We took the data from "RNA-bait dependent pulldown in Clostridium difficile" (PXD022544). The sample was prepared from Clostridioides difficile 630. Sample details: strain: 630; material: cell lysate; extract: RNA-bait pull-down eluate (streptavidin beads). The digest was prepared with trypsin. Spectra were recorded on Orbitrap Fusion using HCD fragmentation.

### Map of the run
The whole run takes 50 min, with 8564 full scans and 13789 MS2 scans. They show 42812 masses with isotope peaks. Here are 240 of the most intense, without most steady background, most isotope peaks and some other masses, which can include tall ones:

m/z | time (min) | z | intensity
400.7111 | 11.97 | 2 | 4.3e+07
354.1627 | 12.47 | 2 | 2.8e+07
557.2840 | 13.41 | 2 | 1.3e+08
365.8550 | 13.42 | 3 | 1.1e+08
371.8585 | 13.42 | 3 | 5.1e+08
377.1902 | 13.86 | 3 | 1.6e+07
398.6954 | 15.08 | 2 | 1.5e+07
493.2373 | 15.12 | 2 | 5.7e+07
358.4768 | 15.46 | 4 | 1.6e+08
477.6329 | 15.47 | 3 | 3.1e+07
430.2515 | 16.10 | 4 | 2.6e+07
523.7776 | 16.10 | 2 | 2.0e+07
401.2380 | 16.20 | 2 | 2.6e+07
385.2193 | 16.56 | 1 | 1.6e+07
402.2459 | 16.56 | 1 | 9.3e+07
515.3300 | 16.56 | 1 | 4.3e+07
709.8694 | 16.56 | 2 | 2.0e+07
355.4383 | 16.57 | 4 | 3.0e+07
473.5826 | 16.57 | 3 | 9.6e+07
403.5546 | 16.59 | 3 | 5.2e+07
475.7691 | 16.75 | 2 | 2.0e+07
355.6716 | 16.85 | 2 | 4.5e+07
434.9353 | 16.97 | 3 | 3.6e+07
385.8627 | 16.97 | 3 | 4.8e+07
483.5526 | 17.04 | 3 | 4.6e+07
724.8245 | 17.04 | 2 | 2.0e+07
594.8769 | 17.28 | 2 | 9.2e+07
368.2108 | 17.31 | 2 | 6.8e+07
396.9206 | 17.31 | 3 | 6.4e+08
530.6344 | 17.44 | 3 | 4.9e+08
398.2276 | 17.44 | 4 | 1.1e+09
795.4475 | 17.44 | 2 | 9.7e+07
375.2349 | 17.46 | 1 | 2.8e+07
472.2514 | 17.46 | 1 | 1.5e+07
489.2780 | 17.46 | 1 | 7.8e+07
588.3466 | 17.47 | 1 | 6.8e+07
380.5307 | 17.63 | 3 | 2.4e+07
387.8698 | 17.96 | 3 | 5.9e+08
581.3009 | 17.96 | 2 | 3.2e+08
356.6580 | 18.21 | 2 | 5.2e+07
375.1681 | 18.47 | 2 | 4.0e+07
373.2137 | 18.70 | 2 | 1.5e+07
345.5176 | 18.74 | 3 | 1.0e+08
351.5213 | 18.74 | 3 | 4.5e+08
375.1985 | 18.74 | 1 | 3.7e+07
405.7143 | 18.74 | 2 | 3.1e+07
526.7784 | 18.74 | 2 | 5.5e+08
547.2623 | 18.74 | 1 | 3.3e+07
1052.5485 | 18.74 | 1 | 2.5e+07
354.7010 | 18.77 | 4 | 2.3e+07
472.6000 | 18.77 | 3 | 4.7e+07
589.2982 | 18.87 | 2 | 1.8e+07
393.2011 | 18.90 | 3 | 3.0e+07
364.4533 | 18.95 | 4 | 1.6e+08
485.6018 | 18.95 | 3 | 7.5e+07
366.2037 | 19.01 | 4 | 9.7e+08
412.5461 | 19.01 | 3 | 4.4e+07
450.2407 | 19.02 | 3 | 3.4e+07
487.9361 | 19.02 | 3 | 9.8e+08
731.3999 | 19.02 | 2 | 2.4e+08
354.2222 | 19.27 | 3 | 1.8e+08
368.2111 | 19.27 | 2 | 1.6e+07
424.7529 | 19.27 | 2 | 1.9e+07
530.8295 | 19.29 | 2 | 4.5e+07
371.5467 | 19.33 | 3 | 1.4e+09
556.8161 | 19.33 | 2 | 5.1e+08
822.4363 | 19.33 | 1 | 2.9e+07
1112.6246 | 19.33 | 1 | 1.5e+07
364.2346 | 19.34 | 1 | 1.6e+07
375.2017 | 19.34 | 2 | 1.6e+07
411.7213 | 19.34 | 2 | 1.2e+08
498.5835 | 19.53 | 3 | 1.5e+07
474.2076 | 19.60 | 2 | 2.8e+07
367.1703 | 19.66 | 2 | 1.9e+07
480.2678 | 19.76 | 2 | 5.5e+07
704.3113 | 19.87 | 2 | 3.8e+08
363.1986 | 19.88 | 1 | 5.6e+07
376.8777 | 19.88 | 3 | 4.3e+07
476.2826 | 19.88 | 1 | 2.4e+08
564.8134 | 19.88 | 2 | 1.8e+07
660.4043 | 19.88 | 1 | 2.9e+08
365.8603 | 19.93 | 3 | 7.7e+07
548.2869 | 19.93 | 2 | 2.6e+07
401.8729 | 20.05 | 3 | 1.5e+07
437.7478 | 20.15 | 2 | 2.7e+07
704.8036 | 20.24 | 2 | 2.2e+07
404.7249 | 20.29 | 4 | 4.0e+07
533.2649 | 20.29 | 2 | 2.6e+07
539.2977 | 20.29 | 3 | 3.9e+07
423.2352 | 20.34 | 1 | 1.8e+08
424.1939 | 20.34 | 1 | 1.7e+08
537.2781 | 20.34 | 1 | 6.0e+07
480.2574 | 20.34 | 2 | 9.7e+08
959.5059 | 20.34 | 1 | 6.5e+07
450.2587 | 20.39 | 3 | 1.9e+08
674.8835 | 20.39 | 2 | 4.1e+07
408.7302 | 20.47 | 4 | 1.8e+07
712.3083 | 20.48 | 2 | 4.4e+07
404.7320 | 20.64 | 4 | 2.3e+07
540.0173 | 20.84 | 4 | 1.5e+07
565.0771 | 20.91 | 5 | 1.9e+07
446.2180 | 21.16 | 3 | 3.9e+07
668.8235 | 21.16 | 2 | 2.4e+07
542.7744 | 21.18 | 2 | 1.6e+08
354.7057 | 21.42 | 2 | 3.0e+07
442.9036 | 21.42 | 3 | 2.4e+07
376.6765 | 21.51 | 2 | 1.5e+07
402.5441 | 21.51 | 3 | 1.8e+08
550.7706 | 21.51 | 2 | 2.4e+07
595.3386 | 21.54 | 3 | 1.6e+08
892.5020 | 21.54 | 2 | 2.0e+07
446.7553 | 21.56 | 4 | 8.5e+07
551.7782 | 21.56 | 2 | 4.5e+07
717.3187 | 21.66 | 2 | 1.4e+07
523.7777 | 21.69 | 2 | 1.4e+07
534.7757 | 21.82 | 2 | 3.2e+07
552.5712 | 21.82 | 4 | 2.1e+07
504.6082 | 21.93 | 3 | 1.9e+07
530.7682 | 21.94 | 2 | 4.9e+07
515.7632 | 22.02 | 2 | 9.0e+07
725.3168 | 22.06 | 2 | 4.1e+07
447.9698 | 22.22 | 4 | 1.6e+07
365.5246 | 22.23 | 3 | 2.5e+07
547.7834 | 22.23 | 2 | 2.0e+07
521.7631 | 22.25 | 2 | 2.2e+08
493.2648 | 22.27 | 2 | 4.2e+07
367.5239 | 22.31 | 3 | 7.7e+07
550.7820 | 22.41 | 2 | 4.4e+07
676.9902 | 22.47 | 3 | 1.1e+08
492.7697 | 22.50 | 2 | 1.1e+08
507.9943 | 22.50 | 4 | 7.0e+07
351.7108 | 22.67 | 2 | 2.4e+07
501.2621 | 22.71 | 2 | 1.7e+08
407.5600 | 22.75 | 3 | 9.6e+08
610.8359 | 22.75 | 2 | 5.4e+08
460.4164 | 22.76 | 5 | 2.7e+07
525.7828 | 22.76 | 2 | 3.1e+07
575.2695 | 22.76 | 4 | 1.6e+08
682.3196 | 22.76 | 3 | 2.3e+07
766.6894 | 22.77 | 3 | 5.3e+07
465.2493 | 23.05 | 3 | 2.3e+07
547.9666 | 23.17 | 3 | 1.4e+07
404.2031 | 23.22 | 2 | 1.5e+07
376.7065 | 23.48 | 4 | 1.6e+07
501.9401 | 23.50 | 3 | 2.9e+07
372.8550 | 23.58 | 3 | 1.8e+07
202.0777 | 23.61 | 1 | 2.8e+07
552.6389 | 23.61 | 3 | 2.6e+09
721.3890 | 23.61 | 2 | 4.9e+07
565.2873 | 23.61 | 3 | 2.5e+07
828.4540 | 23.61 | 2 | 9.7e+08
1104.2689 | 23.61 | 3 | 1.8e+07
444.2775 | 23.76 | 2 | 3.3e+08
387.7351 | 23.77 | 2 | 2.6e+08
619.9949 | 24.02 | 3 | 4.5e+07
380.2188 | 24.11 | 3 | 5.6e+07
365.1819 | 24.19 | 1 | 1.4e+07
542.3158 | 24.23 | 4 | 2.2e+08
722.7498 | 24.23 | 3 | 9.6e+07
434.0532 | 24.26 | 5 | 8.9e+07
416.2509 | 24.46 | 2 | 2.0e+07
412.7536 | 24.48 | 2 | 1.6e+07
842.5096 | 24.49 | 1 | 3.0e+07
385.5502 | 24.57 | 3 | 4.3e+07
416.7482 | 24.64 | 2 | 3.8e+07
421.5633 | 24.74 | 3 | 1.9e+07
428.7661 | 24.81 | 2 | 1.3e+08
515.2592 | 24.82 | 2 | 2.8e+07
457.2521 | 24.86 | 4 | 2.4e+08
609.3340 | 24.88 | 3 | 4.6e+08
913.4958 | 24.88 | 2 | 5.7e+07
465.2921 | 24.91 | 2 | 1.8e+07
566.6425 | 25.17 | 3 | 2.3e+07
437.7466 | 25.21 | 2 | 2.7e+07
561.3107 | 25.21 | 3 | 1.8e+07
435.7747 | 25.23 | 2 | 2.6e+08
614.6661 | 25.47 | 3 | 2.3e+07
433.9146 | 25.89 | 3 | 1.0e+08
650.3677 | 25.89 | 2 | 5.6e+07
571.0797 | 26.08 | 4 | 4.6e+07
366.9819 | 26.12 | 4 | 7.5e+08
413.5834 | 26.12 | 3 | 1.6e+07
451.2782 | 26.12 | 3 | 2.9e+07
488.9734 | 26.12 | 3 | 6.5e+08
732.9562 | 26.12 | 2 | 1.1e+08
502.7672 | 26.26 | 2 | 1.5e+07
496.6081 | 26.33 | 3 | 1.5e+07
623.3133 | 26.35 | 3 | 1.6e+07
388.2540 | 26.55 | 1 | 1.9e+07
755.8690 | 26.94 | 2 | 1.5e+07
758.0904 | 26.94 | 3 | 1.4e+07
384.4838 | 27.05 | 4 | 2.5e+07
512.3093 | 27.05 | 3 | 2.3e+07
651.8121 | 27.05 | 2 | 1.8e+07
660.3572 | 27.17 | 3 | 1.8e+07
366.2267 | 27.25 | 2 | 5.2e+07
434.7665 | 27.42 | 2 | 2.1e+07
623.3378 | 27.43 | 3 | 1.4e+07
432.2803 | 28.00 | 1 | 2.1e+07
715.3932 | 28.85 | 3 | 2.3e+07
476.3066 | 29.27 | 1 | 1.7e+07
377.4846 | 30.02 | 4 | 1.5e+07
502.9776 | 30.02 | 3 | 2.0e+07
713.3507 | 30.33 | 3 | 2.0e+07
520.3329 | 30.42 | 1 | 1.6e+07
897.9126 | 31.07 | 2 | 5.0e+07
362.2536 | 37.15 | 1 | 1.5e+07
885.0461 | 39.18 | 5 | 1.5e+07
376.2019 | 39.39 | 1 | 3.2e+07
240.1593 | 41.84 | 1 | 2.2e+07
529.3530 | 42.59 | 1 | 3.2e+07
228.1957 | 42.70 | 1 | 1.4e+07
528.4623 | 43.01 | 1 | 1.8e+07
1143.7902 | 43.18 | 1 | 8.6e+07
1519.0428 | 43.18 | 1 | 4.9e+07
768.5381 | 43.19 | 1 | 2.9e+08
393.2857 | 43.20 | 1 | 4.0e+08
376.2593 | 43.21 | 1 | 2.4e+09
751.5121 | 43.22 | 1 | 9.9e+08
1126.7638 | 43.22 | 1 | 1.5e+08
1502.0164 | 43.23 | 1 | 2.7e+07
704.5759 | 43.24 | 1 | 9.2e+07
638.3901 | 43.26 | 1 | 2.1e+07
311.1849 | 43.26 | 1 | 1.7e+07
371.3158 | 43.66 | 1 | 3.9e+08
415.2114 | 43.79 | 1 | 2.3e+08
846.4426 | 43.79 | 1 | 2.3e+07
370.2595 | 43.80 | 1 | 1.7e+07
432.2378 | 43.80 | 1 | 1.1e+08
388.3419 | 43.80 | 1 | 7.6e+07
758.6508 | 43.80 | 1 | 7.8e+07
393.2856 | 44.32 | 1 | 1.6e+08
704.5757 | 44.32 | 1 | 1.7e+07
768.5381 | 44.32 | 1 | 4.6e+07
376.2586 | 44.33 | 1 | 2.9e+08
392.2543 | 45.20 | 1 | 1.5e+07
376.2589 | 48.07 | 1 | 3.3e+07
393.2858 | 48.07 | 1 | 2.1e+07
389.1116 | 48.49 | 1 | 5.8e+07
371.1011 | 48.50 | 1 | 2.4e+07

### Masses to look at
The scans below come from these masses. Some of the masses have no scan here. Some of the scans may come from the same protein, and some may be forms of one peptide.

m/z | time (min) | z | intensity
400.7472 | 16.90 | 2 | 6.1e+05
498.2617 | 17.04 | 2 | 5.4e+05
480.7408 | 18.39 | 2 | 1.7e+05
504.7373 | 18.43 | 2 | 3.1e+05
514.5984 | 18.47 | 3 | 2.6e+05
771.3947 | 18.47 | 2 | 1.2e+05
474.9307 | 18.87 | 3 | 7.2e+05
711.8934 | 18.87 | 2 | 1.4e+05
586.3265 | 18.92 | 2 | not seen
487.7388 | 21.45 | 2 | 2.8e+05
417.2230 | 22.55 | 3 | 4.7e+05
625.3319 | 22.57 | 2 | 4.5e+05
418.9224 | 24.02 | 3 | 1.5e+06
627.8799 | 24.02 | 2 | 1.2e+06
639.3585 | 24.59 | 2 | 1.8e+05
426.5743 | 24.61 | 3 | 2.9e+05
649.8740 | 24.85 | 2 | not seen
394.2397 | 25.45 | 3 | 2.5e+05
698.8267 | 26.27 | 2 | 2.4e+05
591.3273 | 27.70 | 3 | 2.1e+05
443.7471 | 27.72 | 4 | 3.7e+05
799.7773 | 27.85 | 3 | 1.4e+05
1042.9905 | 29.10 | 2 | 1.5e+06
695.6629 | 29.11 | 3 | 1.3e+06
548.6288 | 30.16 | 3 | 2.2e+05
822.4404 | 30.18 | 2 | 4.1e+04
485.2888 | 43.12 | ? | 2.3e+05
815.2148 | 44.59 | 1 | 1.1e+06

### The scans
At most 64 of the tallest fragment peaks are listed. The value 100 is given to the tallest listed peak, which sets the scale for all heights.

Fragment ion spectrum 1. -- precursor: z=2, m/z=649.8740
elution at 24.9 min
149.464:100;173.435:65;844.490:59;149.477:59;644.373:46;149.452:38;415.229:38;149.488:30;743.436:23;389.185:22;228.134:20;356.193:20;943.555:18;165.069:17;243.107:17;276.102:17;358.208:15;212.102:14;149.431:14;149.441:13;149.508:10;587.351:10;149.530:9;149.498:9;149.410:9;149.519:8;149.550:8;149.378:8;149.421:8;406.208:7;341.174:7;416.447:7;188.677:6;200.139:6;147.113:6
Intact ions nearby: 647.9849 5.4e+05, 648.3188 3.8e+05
Fragment matches:
587.351 → y5
644.373 → y6 +G
743.436 → y7 +V
844.490 → y8 +T
943.555 → y9 +V
228.134 → b2 +IN
356.193 → b3 +Q
200.139 → a2
Ranked matches: {"INQVTVGPTITR": "very high"}
From: DNA FtsK/SpoIIIE translocase (ftsK, Q18BI9)

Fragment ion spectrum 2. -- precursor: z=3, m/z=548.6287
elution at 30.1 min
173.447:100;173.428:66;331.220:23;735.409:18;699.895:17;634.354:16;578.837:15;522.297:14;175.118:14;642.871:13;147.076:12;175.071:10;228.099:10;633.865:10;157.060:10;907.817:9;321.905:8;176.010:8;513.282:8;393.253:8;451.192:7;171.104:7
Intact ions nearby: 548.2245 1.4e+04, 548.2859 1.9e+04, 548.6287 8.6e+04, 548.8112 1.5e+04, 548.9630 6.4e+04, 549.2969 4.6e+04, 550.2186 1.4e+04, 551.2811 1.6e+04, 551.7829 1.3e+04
Fragment matches:
175.118 → y1 +R
331.220 → y2 +R
393.253 → y6^2+
522.297 → y8^2+ +EE
578.837 → y9^2+ +L
642.871 → y10^2+ +Q
699.895 → y11^2+ +N
735.409 → y12^2+ +A
175.071 → b2 +SS
633.865 → y10-18^2+
634.354 → y10-17^2+
157.060 → b2-18
228.099 → b3-18
147.076 → a2
Ranked matches: {"SSANQLEEIIIDRR": "very high"}
From: Carbon monoxide dehydrogenase (cooS, Q18CR1)

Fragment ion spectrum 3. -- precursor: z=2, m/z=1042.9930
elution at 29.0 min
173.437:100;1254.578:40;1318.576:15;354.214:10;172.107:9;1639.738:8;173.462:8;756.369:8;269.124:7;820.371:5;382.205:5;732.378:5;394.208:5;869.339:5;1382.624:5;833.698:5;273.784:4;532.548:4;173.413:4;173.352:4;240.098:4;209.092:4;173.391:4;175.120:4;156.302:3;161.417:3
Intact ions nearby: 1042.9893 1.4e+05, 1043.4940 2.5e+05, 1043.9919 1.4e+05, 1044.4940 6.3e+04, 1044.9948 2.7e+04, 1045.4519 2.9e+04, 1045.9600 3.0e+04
Fragment matches:
175.120 → y1 +R
820.371 → y6
1318.576 → y11
269.124 → b4
382.205 → b5 +L
756.369 → y6-64
1254.578 → y11-64
354.214 → a5
Ranked matches: {"GGPGLGSIQPSQADYFM[Oxidation]STR": "high"}
From: Ferredoxin/flavodoxin oxidoreductase,alpha subunit (CD630_01160, Q18CK8)

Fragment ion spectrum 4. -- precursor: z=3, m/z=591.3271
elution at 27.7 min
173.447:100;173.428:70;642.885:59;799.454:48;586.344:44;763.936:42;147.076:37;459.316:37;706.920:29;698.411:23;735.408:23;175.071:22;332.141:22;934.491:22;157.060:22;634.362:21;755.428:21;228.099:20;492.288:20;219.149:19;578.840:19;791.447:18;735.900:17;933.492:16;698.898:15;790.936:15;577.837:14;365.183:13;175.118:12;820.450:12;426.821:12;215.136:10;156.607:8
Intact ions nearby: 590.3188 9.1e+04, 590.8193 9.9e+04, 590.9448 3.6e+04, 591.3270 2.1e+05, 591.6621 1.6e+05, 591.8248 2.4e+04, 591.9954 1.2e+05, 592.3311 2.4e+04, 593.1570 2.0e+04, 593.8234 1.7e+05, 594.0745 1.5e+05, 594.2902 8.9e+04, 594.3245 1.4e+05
Against scan 2, this peptide measures about 128.10 Da heavier. Shared peaks include scan 2's b2. Shifted by that mass, divided by the ion's charge: scan 2's y2 to 459.316 (y3 here), y8^2+ to 586.344 (y9^2+ here), y9^2+ to 642.885 (y10^2+ here), y10^2+ to 706.920 (y11^2+ here), y11^2+ to 763.936 (y12^2+ here).
Fragment matches:
459.316 → y3 +RRK
586.344 → y9^2+
642.885 → y10^2+ +L
706.920 → y11^2+ +Q
763.936 → y12^2+ +N
799.454 → y13^2+ +A
175.071 → b2 +SS
755.428 → y12-17^2+
790.936 → y13-17^2+
157.060 → b2-18
228.099 → b3-18
147.076 → a2
Ranked matches: {"SSANQLEEIIIDRRK": "high"}
From: Carbon monoxide dehydrogenase (cooS, Q18CR1)

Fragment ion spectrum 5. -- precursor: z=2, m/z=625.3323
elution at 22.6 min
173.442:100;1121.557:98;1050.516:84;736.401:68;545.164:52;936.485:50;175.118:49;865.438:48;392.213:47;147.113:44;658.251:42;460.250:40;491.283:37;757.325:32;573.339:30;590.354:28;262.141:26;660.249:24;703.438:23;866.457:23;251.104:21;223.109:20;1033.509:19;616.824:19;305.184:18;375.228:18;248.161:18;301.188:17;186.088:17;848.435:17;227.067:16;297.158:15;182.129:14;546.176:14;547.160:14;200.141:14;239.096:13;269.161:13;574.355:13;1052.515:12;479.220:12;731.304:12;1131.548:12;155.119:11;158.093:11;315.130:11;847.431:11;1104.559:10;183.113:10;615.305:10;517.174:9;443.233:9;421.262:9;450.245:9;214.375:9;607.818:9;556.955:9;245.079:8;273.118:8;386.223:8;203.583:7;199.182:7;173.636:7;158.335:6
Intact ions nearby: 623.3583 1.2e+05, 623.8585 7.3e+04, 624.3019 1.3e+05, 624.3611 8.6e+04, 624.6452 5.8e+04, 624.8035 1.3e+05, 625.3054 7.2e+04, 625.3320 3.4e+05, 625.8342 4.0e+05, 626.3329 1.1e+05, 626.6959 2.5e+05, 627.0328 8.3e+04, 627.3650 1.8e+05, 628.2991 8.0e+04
Fragment matches:
175.118 → y1 +R
460.250 → y4 +GLD
573.339 → y5 +I
736.401 → y6 +Y
865.438 → y7 +E
936.485 → y8 +A
1050.516 → y9 +N
1121.557 → y10 +A
200.141 → b2 +KA
847.431 → b8
158.093 → y1-17
273.118 → y2-17
443.233 → y4-17
1033.509 → y9-17
182.129 → b2-18
183.113 → b2-17
297.158 → b3-17
616.824 → precursor-17^2+
186.088 → internal AN
315.130 → internal NAE
Ranked matches: {"KANAEYIGLDR": "very high"}
From: Carbon monoxide dehydrogenase (cooS, Q18CR1)

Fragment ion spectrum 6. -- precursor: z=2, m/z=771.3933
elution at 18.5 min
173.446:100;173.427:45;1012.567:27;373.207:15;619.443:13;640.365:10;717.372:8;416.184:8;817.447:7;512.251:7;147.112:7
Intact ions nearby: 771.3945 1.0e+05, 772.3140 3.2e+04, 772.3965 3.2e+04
Fragment matches:
147.112 → y1 +K
373.207 → y3 +PE
717.372 → y6 +DTK
1012.567 → y9 +PVV
416.184 → b4
640.365 → internal PVVDTK
Ranked matches: {"ATNENPVVDTKPEK": "high"}
From: DNA FtsK/SpoIIIE translocase (ftsK, Q18BI9)

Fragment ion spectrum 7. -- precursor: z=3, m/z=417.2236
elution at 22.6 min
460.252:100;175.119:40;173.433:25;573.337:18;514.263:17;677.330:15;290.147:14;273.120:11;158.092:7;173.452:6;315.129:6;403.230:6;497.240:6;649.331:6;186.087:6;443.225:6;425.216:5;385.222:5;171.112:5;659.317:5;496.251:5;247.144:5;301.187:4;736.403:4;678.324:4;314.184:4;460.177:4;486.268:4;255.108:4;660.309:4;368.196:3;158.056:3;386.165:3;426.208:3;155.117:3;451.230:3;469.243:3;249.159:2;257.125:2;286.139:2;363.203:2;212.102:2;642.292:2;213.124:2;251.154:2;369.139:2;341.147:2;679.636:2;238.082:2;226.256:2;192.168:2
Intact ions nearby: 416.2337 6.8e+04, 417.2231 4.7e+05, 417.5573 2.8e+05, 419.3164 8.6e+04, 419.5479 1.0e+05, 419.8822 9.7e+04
The same neutral mass as scan 5, in a different charge state and at about the same time. The peaks in common include that scan's y1, y4, y5 and y6.
Fragment matches:
175.119 → y1 +R
290.147 → y2 +D
403.230 → y3 +L
460.252 → y4 +G
573.337 → y5 +I
736.403 → y6 +Y
314.184 → b3 +KAN
385.222 → b4 +A
514.263 → b5 +E
677.330 → b6 +Y
158.092 → y1-17
273.120 → y2-17
443.225 → y4-17
368.196 → b4-17
496.251 → b5-18
497.240 → b5-17
659.317 → b6-18
660.309 → b6-17
486.268 → a5
649.331 → a6
171.112 → internal IG
186.087 → internal AN
257.125 → internal ANA
286.139 → internal GLD
315.129 → internal NAE
386.165 → internal ANAE
Ranked matches: {"KANAEYIGLDR": "very high"}
From: Carbon monoxide dehydrogenase (cooS, Q18CR1)

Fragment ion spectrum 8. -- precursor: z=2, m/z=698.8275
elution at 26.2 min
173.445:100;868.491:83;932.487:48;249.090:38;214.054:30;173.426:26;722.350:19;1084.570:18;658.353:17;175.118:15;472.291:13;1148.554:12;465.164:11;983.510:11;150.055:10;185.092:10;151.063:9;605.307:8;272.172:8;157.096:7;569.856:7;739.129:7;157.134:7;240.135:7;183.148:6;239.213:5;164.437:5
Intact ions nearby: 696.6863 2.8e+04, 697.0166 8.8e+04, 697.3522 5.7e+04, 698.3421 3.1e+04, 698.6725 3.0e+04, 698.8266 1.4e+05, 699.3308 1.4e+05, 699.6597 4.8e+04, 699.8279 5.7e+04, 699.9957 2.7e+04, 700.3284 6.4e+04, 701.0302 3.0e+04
Fragment matches:
175.118 → y1 +R
722.350 → y6
932.487 → y8 +PI
1148.554 → y10 +TD
249.090 → b2 +TM[Oxidation]
465.164 → b4 +TD
472.291 → y4-64
658.353 → y6-64
868.491 → y8-64
983.510 → y9-64
185.092 → b2-64
Ranked matches: {"TM[Oxidation]TDPIADM[Oxidation]LTR": "high"}
From: Small ribosomal subunit protein uS8 (rpsH, Q18CH0)

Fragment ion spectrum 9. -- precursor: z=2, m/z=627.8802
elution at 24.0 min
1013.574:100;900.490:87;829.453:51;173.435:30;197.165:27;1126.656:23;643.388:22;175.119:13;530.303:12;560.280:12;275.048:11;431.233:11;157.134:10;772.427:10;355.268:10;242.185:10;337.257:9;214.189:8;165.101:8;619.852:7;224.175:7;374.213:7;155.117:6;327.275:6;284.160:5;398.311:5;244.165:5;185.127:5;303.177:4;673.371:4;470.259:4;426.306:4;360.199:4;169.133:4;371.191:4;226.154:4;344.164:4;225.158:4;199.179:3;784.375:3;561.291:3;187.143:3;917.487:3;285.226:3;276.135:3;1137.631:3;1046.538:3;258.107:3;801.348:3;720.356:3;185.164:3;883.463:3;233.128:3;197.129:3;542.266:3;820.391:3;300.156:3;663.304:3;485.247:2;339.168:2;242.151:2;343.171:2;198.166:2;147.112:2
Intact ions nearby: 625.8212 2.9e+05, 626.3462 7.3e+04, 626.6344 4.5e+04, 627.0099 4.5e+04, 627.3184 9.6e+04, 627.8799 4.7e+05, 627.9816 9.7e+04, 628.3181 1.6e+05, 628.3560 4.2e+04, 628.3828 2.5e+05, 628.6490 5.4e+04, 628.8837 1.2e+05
Fragment matches:
175.119 → y1 +R
303.177 → y3 +GA
360.199 → y4 +G
431.233 → y5 +A
530.303 → y6 +V
643.388 → y7 +L
772.427 → y8 +E
829.453 → y9 +G
900.490 → y10 +A
1013.574 → y11 +I
1126.656 → y12 +I
242.185 → b2 +KI
355.268 → b3 +I
426.306 → b4 +A
343.171 → y4-17
883.463 → y10-17
224.175 → b2-18
225.158 → b2-17
337.257 → b3-18
214.189 → a2
327.275 → a3
398.311 → a4
157.134 → internal IA-28
185.127 → internal IA
242.151 → internal IAG
258.107 → internal AGE
300.156 → internal GEL
371.191 → internal IAGE
Ranked matches: {"KIIAGELVAGGAR": "very high"}
From: Ferredoxin/flavodoxin oxidoreductase,alpha subunit (CD630_01160, Q18CK8)

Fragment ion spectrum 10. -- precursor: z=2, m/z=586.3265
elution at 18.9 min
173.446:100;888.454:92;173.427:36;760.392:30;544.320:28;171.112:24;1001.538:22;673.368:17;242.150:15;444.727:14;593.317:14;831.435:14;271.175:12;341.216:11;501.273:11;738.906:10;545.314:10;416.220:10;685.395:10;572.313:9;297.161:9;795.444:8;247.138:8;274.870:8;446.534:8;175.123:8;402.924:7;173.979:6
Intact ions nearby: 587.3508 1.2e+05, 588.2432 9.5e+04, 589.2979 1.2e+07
Fragment matches:
544.320 → y5
673.368 → y6 +E
760.392 → y7 +S
831.435 → y8 +A
416.220 → y8^2+
888.454 → y9 +G
444.727 → y9^2+
1001.538 → y10 +I
501.273 → y10^2+
171.112 → b2 +GI
341.216 → b4 +IG
242.150 → internal IGA
Ranked matches: {"GIIGASEGSKPR": "very high"}
From: DNA FtsK/SpoIIIE translocase (ftsK, Q18BI9)

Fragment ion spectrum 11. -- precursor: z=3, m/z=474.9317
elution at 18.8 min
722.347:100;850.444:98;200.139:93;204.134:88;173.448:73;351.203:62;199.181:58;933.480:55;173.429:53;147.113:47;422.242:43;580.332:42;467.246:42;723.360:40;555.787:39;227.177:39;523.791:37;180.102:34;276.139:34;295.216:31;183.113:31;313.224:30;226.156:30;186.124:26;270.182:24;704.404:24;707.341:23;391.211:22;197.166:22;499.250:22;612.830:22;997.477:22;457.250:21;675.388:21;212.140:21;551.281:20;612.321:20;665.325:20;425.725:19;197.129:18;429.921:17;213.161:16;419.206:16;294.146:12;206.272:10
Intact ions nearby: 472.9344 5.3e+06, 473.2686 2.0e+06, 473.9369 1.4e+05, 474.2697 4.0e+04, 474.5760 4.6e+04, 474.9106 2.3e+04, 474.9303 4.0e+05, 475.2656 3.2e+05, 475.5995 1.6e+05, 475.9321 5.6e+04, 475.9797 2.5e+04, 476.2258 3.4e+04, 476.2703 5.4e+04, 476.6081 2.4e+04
Fragment matches:
147.113 → y1 +K
204.134 → y2 +G
351.203 → y3 +F
422.242 → y4 +A
551.281 → y5 +E
665.325 → y6 +N
722.347 → y7 +G
850.444 → y8 +K
425.725 → y8^2+
997.477 → y9 +M[Oxidation]
555.787 → y10^2+ +L
612.321 → y11^2+ +I
200.139 → b2 +AK
313.224 → b3 +I
186.124 → y2-18
933.480 → y9-64
580.332 → y11-64^2+
183.113 → b2-17
295.216 → b3-18
199.181 → internal IL-28
227.177 → internal IL
276.139 → internal M[Oxidation]K
Ranked matches: {"AKILM[Oxidation]KGNEAFGK": "very high"}
From: Ferredoxin/flavodoxin oxidoreductase,alpha subunit (CD630_01160, Q18CK8)

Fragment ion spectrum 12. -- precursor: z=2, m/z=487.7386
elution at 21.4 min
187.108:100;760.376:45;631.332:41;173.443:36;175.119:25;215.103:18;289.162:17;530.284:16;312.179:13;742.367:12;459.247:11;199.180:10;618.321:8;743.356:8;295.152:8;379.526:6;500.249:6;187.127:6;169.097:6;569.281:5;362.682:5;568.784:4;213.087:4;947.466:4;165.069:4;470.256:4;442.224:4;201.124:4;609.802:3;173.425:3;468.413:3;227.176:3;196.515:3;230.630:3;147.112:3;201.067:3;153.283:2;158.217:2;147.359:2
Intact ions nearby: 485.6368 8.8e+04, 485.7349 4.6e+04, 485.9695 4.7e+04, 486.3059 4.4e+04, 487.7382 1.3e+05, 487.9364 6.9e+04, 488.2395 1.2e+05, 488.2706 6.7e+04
Fragment matches:
175.119 → y1 +R
312.179 → y2 +H
459.247 → y3 +F
530.284 → y4 +A
631.332 → y5 +T
760.376 → y6 +E
215.103 → b2 +DV
295.152 → y2-17
442.224 → y3-17
742.367 → y6-18
187.108 → a2
Ranked matches: {"DVETAFHR": "very high"}
From: Carbon monoxide dehydrogenase (cooS, Q18CR1)

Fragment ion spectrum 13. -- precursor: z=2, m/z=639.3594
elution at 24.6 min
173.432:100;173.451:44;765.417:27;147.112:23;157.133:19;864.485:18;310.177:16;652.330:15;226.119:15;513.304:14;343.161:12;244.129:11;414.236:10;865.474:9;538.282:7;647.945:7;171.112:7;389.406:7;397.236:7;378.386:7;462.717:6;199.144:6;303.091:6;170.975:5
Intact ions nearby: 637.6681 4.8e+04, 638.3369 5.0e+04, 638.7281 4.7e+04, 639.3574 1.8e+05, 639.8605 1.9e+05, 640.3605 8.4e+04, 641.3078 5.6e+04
Fragment matches:
147.112 → y1 +K
310.177 → y2 +Y
538.282 → y4 +DL
652.330 → y5 +N
765.417 → y6 +I
864.485 → y7 +V
171.112 → b2 +VA
414.236 → b4 +DK
513.304 → b5 +V
343.161 → internal IND
Ranked matches: {"VADKVINDLYK": "very high"}
From: Carbon monoxide dehydrogenase (cooS, Q18CR1)

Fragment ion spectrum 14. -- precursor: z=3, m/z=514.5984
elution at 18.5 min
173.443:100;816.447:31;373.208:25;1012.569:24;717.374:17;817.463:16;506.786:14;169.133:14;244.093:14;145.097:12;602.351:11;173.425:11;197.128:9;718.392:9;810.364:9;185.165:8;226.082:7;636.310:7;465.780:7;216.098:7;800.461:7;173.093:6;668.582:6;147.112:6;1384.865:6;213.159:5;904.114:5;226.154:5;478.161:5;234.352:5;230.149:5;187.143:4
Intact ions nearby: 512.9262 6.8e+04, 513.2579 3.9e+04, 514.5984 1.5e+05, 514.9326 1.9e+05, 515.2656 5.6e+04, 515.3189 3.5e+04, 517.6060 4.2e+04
Same neutral mass as scan 6, at another charge and at about the same time. Recurring here: scan 6's y1, y3, y6 and y9.
Fragment matches:
147.112 → y1 +K
373.208 → y3 +PE
602.351 → y5 +TK
717.374 → y6 +D
816.447 → y7 +V
1012.569 → y9 +PV
506.786 → y9^2+
173.093 → b2 +AT
145.097 → a2
Ranked matches: {"ATNENPVVDTKPEK": "very high"}
From: DNA FtsK/SpoIIIE translocase (ftsK, Q18BI9)

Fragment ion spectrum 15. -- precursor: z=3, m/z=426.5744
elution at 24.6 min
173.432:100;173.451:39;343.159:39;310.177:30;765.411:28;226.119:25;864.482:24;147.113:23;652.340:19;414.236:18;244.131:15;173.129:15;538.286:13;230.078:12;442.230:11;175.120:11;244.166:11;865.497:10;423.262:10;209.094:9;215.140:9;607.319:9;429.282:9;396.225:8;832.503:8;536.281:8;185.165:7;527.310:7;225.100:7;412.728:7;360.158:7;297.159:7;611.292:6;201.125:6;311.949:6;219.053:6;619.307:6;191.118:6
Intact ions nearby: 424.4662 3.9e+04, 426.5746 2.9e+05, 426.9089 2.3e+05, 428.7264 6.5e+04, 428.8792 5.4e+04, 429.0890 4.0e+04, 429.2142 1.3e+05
The same neutral mass as scan 13, at another charge and at about the same time. Recurring here: scan 13's b4, y1, y2, y4, y5, y6 and y7.
Fragment matches:
147.113 → y1 +K
310.177 → y2 +Y
423.262 → y3 +L
538.286 → y4 +D
652.340 → y5 +N
765.411 → y6 +I
864.482 → y7 +V
414.236 → b4
396.225 → b4-18
442.230 → internal VIND
Ranked matches: {"VADKVINDLYK": "very high"}
From: Carbon monoxide dehydrogenase (cooS, Q18CR1)

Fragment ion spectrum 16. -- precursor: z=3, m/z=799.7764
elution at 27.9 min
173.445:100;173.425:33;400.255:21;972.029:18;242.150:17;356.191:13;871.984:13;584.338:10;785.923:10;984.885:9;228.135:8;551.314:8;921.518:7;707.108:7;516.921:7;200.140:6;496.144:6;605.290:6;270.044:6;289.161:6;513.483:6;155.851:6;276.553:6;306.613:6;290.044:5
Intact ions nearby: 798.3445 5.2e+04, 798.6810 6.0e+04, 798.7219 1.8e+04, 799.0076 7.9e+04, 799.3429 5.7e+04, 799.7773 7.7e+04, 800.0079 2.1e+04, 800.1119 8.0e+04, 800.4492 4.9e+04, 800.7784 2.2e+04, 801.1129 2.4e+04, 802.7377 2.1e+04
Fragment matches:
400.255 → y4
584.338 → y6 +PS
871.984 → y16^2+
921.518 → y17^2+ +V
972.029 → y18^2+ +T
228.135 → b2 +IN
356.191 → b3 +Q
785.923 → y14-18^2+
200.140 → a2
Ranked matches: {"INQVTVGPTITRYEIQPSPGVK": "high"}
From: DNA FtsK/SpoIIIE translocase (ftsK, Q18BI9)

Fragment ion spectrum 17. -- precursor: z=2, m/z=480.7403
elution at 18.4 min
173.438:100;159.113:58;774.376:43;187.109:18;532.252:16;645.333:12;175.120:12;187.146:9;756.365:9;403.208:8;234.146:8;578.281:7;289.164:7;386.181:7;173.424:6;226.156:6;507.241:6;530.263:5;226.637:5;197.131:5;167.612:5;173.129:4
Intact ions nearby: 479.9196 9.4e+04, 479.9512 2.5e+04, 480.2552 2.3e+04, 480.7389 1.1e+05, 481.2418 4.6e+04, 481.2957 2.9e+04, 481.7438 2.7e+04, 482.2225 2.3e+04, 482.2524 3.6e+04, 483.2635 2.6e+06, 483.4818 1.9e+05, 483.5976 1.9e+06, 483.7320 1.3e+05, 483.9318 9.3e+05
Fragment matches:
175.120 → y1 +R
289.164 → y2 +N
403.208 → y3 +N
532.252 → y4 +E
645.333 → y5 +I
774.376 → y6 +E
187.109 → b2 +SV
386.181 → y3-17
756.365 → y6-18
159.113 → a2
Ranked matches: {"SVEIENNR": "very high"}
From: ATP-dependent zinc metalloprotease FtsH (ftsH1, Q187D7)

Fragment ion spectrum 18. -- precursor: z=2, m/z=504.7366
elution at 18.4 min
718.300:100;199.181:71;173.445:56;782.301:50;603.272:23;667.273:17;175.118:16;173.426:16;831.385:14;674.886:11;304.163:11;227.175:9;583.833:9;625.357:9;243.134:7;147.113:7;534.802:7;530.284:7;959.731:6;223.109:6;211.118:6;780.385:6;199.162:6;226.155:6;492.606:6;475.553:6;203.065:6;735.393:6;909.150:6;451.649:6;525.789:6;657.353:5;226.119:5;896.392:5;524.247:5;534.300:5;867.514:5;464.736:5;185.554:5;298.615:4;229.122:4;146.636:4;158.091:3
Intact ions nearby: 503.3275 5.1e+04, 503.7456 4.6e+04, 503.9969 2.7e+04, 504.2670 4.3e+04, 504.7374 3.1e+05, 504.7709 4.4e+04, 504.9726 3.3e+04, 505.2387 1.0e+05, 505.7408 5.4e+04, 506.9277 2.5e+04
Fragment matches:
175.118 → y1 +R
304.163 → y2 +E
667.273 → y5 +SM[Oxidation]E
782.301 → y6 +D
227.175 → b2 +LI
158.091 → y1-17
603.272 → y5-64
718.300 → y6-64
831.385 → y7-64
199.181 → a2
Ranked matches: {"LIDSM[Oxidation]EER": "high"}
From: DNA FtsK/SpoIIIE translocase (ftsK, Q18BI9)

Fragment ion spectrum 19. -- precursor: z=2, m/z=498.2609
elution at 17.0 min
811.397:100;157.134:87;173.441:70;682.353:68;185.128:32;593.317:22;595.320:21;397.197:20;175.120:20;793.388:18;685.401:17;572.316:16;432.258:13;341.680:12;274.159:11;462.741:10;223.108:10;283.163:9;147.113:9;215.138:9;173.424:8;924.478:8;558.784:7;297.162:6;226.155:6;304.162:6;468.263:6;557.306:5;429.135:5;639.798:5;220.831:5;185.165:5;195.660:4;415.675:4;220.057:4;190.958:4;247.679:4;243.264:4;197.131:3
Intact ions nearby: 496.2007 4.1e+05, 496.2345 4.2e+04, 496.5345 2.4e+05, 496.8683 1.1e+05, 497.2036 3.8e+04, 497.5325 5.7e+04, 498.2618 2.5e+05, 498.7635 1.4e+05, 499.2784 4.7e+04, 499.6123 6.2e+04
Fragment matches:
175.120 → y1 +R
304.162 → y2 +E
432.258 → y3 +K
595.320 → y4 +Y
682.353 → y5 +S
341.680 → y5^2+
811.397 → y6 +E
924.478 → y7 +L
462.741 → y7^2+
185.128 → b2 +AL
793.388 → y6-18
397.197 → y6-18^2+
157.134 → a2
Ranked matches: {"ALESYKER": "very high"}
From: Carbon monoxide dehydrogenase (cooS, Q18CR1)

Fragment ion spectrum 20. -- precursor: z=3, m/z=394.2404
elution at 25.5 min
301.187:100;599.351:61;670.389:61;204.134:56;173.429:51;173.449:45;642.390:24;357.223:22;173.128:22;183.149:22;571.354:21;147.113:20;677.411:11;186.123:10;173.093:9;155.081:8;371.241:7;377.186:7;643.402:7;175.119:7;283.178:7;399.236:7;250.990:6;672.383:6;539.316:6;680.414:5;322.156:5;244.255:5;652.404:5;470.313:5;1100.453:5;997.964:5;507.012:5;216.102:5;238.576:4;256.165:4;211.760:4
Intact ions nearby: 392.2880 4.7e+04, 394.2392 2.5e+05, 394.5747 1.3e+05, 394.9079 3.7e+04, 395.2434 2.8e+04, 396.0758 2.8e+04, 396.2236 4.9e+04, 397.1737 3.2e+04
Fragment matches:
147.113 → y1 +K
204.134 → y2 +G
301.187 → y3 +P
256.165 → y5^2+ +PI
357.223 → b3 +SIR
470.313 → b4 +I
599.351 → b5 +E
670.389 → b6 +A
186.123 → y2-18
283.178 → y3-18
173.128 → a2
571.354 → a5
642.390 → a6
155.081 → internal PG
399.236 → internal RIE
Ranked matches: {"SIRIEAPIPGK": "very high"}
From: DNA FtsK/SpoIIIE translocase (ftsK, Q18BI9)

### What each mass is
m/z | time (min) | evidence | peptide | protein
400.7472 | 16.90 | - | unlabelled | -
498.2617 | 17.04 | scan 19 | ALESYKER | cooS
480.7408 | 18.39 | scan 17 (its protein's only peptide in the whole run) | SVEIENNR | ftsH1 (rests on one peptide)
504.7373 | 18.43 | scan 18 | LIDSM[Oxidation]EER | ftsK
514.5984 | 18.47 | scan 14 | ATNENPVVDTKPEK | ftsK
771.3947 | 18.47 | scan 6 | ATNENPVVDTKPEK | ftsK
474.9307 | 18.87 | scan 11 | AKILM[Oxidation]KGNEAFGK | Ferredoxin/flavodoxin oxidoreductase,alpha subunit (Q18CK8)
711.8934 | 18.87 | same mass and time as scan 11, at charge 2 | AKILM[Oxidation]KGNEAFGK | Ferredoxin/flavodoxin oxidoreductase,alpha subunit (Q18CK8)
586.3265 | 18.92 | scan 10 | GIIGASEGSKPR | ftsK
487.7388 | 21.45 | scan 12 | DVETAFHR | cooS
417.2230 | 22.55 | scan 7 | KANAEYIGLDR | cooS
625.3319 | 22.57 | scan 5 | KANAEYIGLDR | cooS
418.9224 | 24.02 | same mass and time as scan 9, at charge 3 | KIIAGELVAGGAR | Ferredoxin/flavodoxin oxidoreductase,alpha subunit (Q18CK8)
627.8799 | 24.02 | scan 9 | KIIAGELVAGGAR | Ferredoxin/flavodoxin oxidoreductase,alpha subunit (Q18CK8)
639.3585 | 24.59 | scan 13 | VADKVINDLYK | cooS
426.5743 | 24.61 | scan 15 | VADKVINDLYK | cooS
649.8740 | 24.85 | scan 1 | INQVTVGPTITR | ftsK
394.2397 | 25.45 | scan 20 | SIRIEAPIPGK | ftsK
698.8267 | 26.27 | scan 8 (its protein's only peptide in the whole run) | TM[Oxidation]TDPIADM[Oxidation]LTR | rpsH (rests on one peptide)
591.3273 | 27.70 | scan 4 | SSANQLEEIIIDRRK | cooS
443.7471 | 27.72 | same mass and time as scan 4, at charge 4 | SSANQLEEIIIDRRK | cooS
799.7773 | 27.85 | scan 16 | INQVTVGPTITRYEIQPSPGVK | ftsK
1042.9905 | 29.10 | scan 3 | GGPGLGSIQPSQADYFM[Oxidation]STR | Ferredoxin/flavodoxin oxidoreductase,alpha subunit (Q18CK8)
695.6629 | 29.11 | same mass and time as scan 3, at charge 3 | GGPGLGSIQPSQADYFM[Oxidation]STR | Ferredoxin/flavodoxin oxidoreductase,alpha subunit (Q18CK8)
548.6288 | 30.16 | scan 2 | SSANQLEEIIIDRR | cooS
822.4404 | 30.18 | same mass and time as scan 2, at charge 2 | SSANQLEEIIIDRR | cooS
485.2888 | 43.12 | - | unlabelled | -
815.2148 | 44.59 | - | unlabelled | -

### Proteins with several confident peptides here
- Scans 1, 6, 10, 14, 16, 18 and 20: 6 peptides of DNA FtsK/SpoIIIE translocase (ftsK, Q18BI9). These scans cover residues 291-304, 378-399, 418-428 and 769-788 of its 803 residues.
- Scans 2, 4, 5, 7, 12, 13, 15 and 19: 6 peptides of Carbon monoxide dehydrogenase (cooS, Q18CR1). These scans cover residues 24-31, 138-148, 360-370, 384-391 and 608-622 of its 633 residues.
- Scans 3, 9 and 11: 3 peptides of Ferredoxin/flavodoxin oxidoreductase,alpha subunit (CD630_01160, Q18CK8). These scans cover residues 2-14, 107-126 and 347-359 of its 359 residues.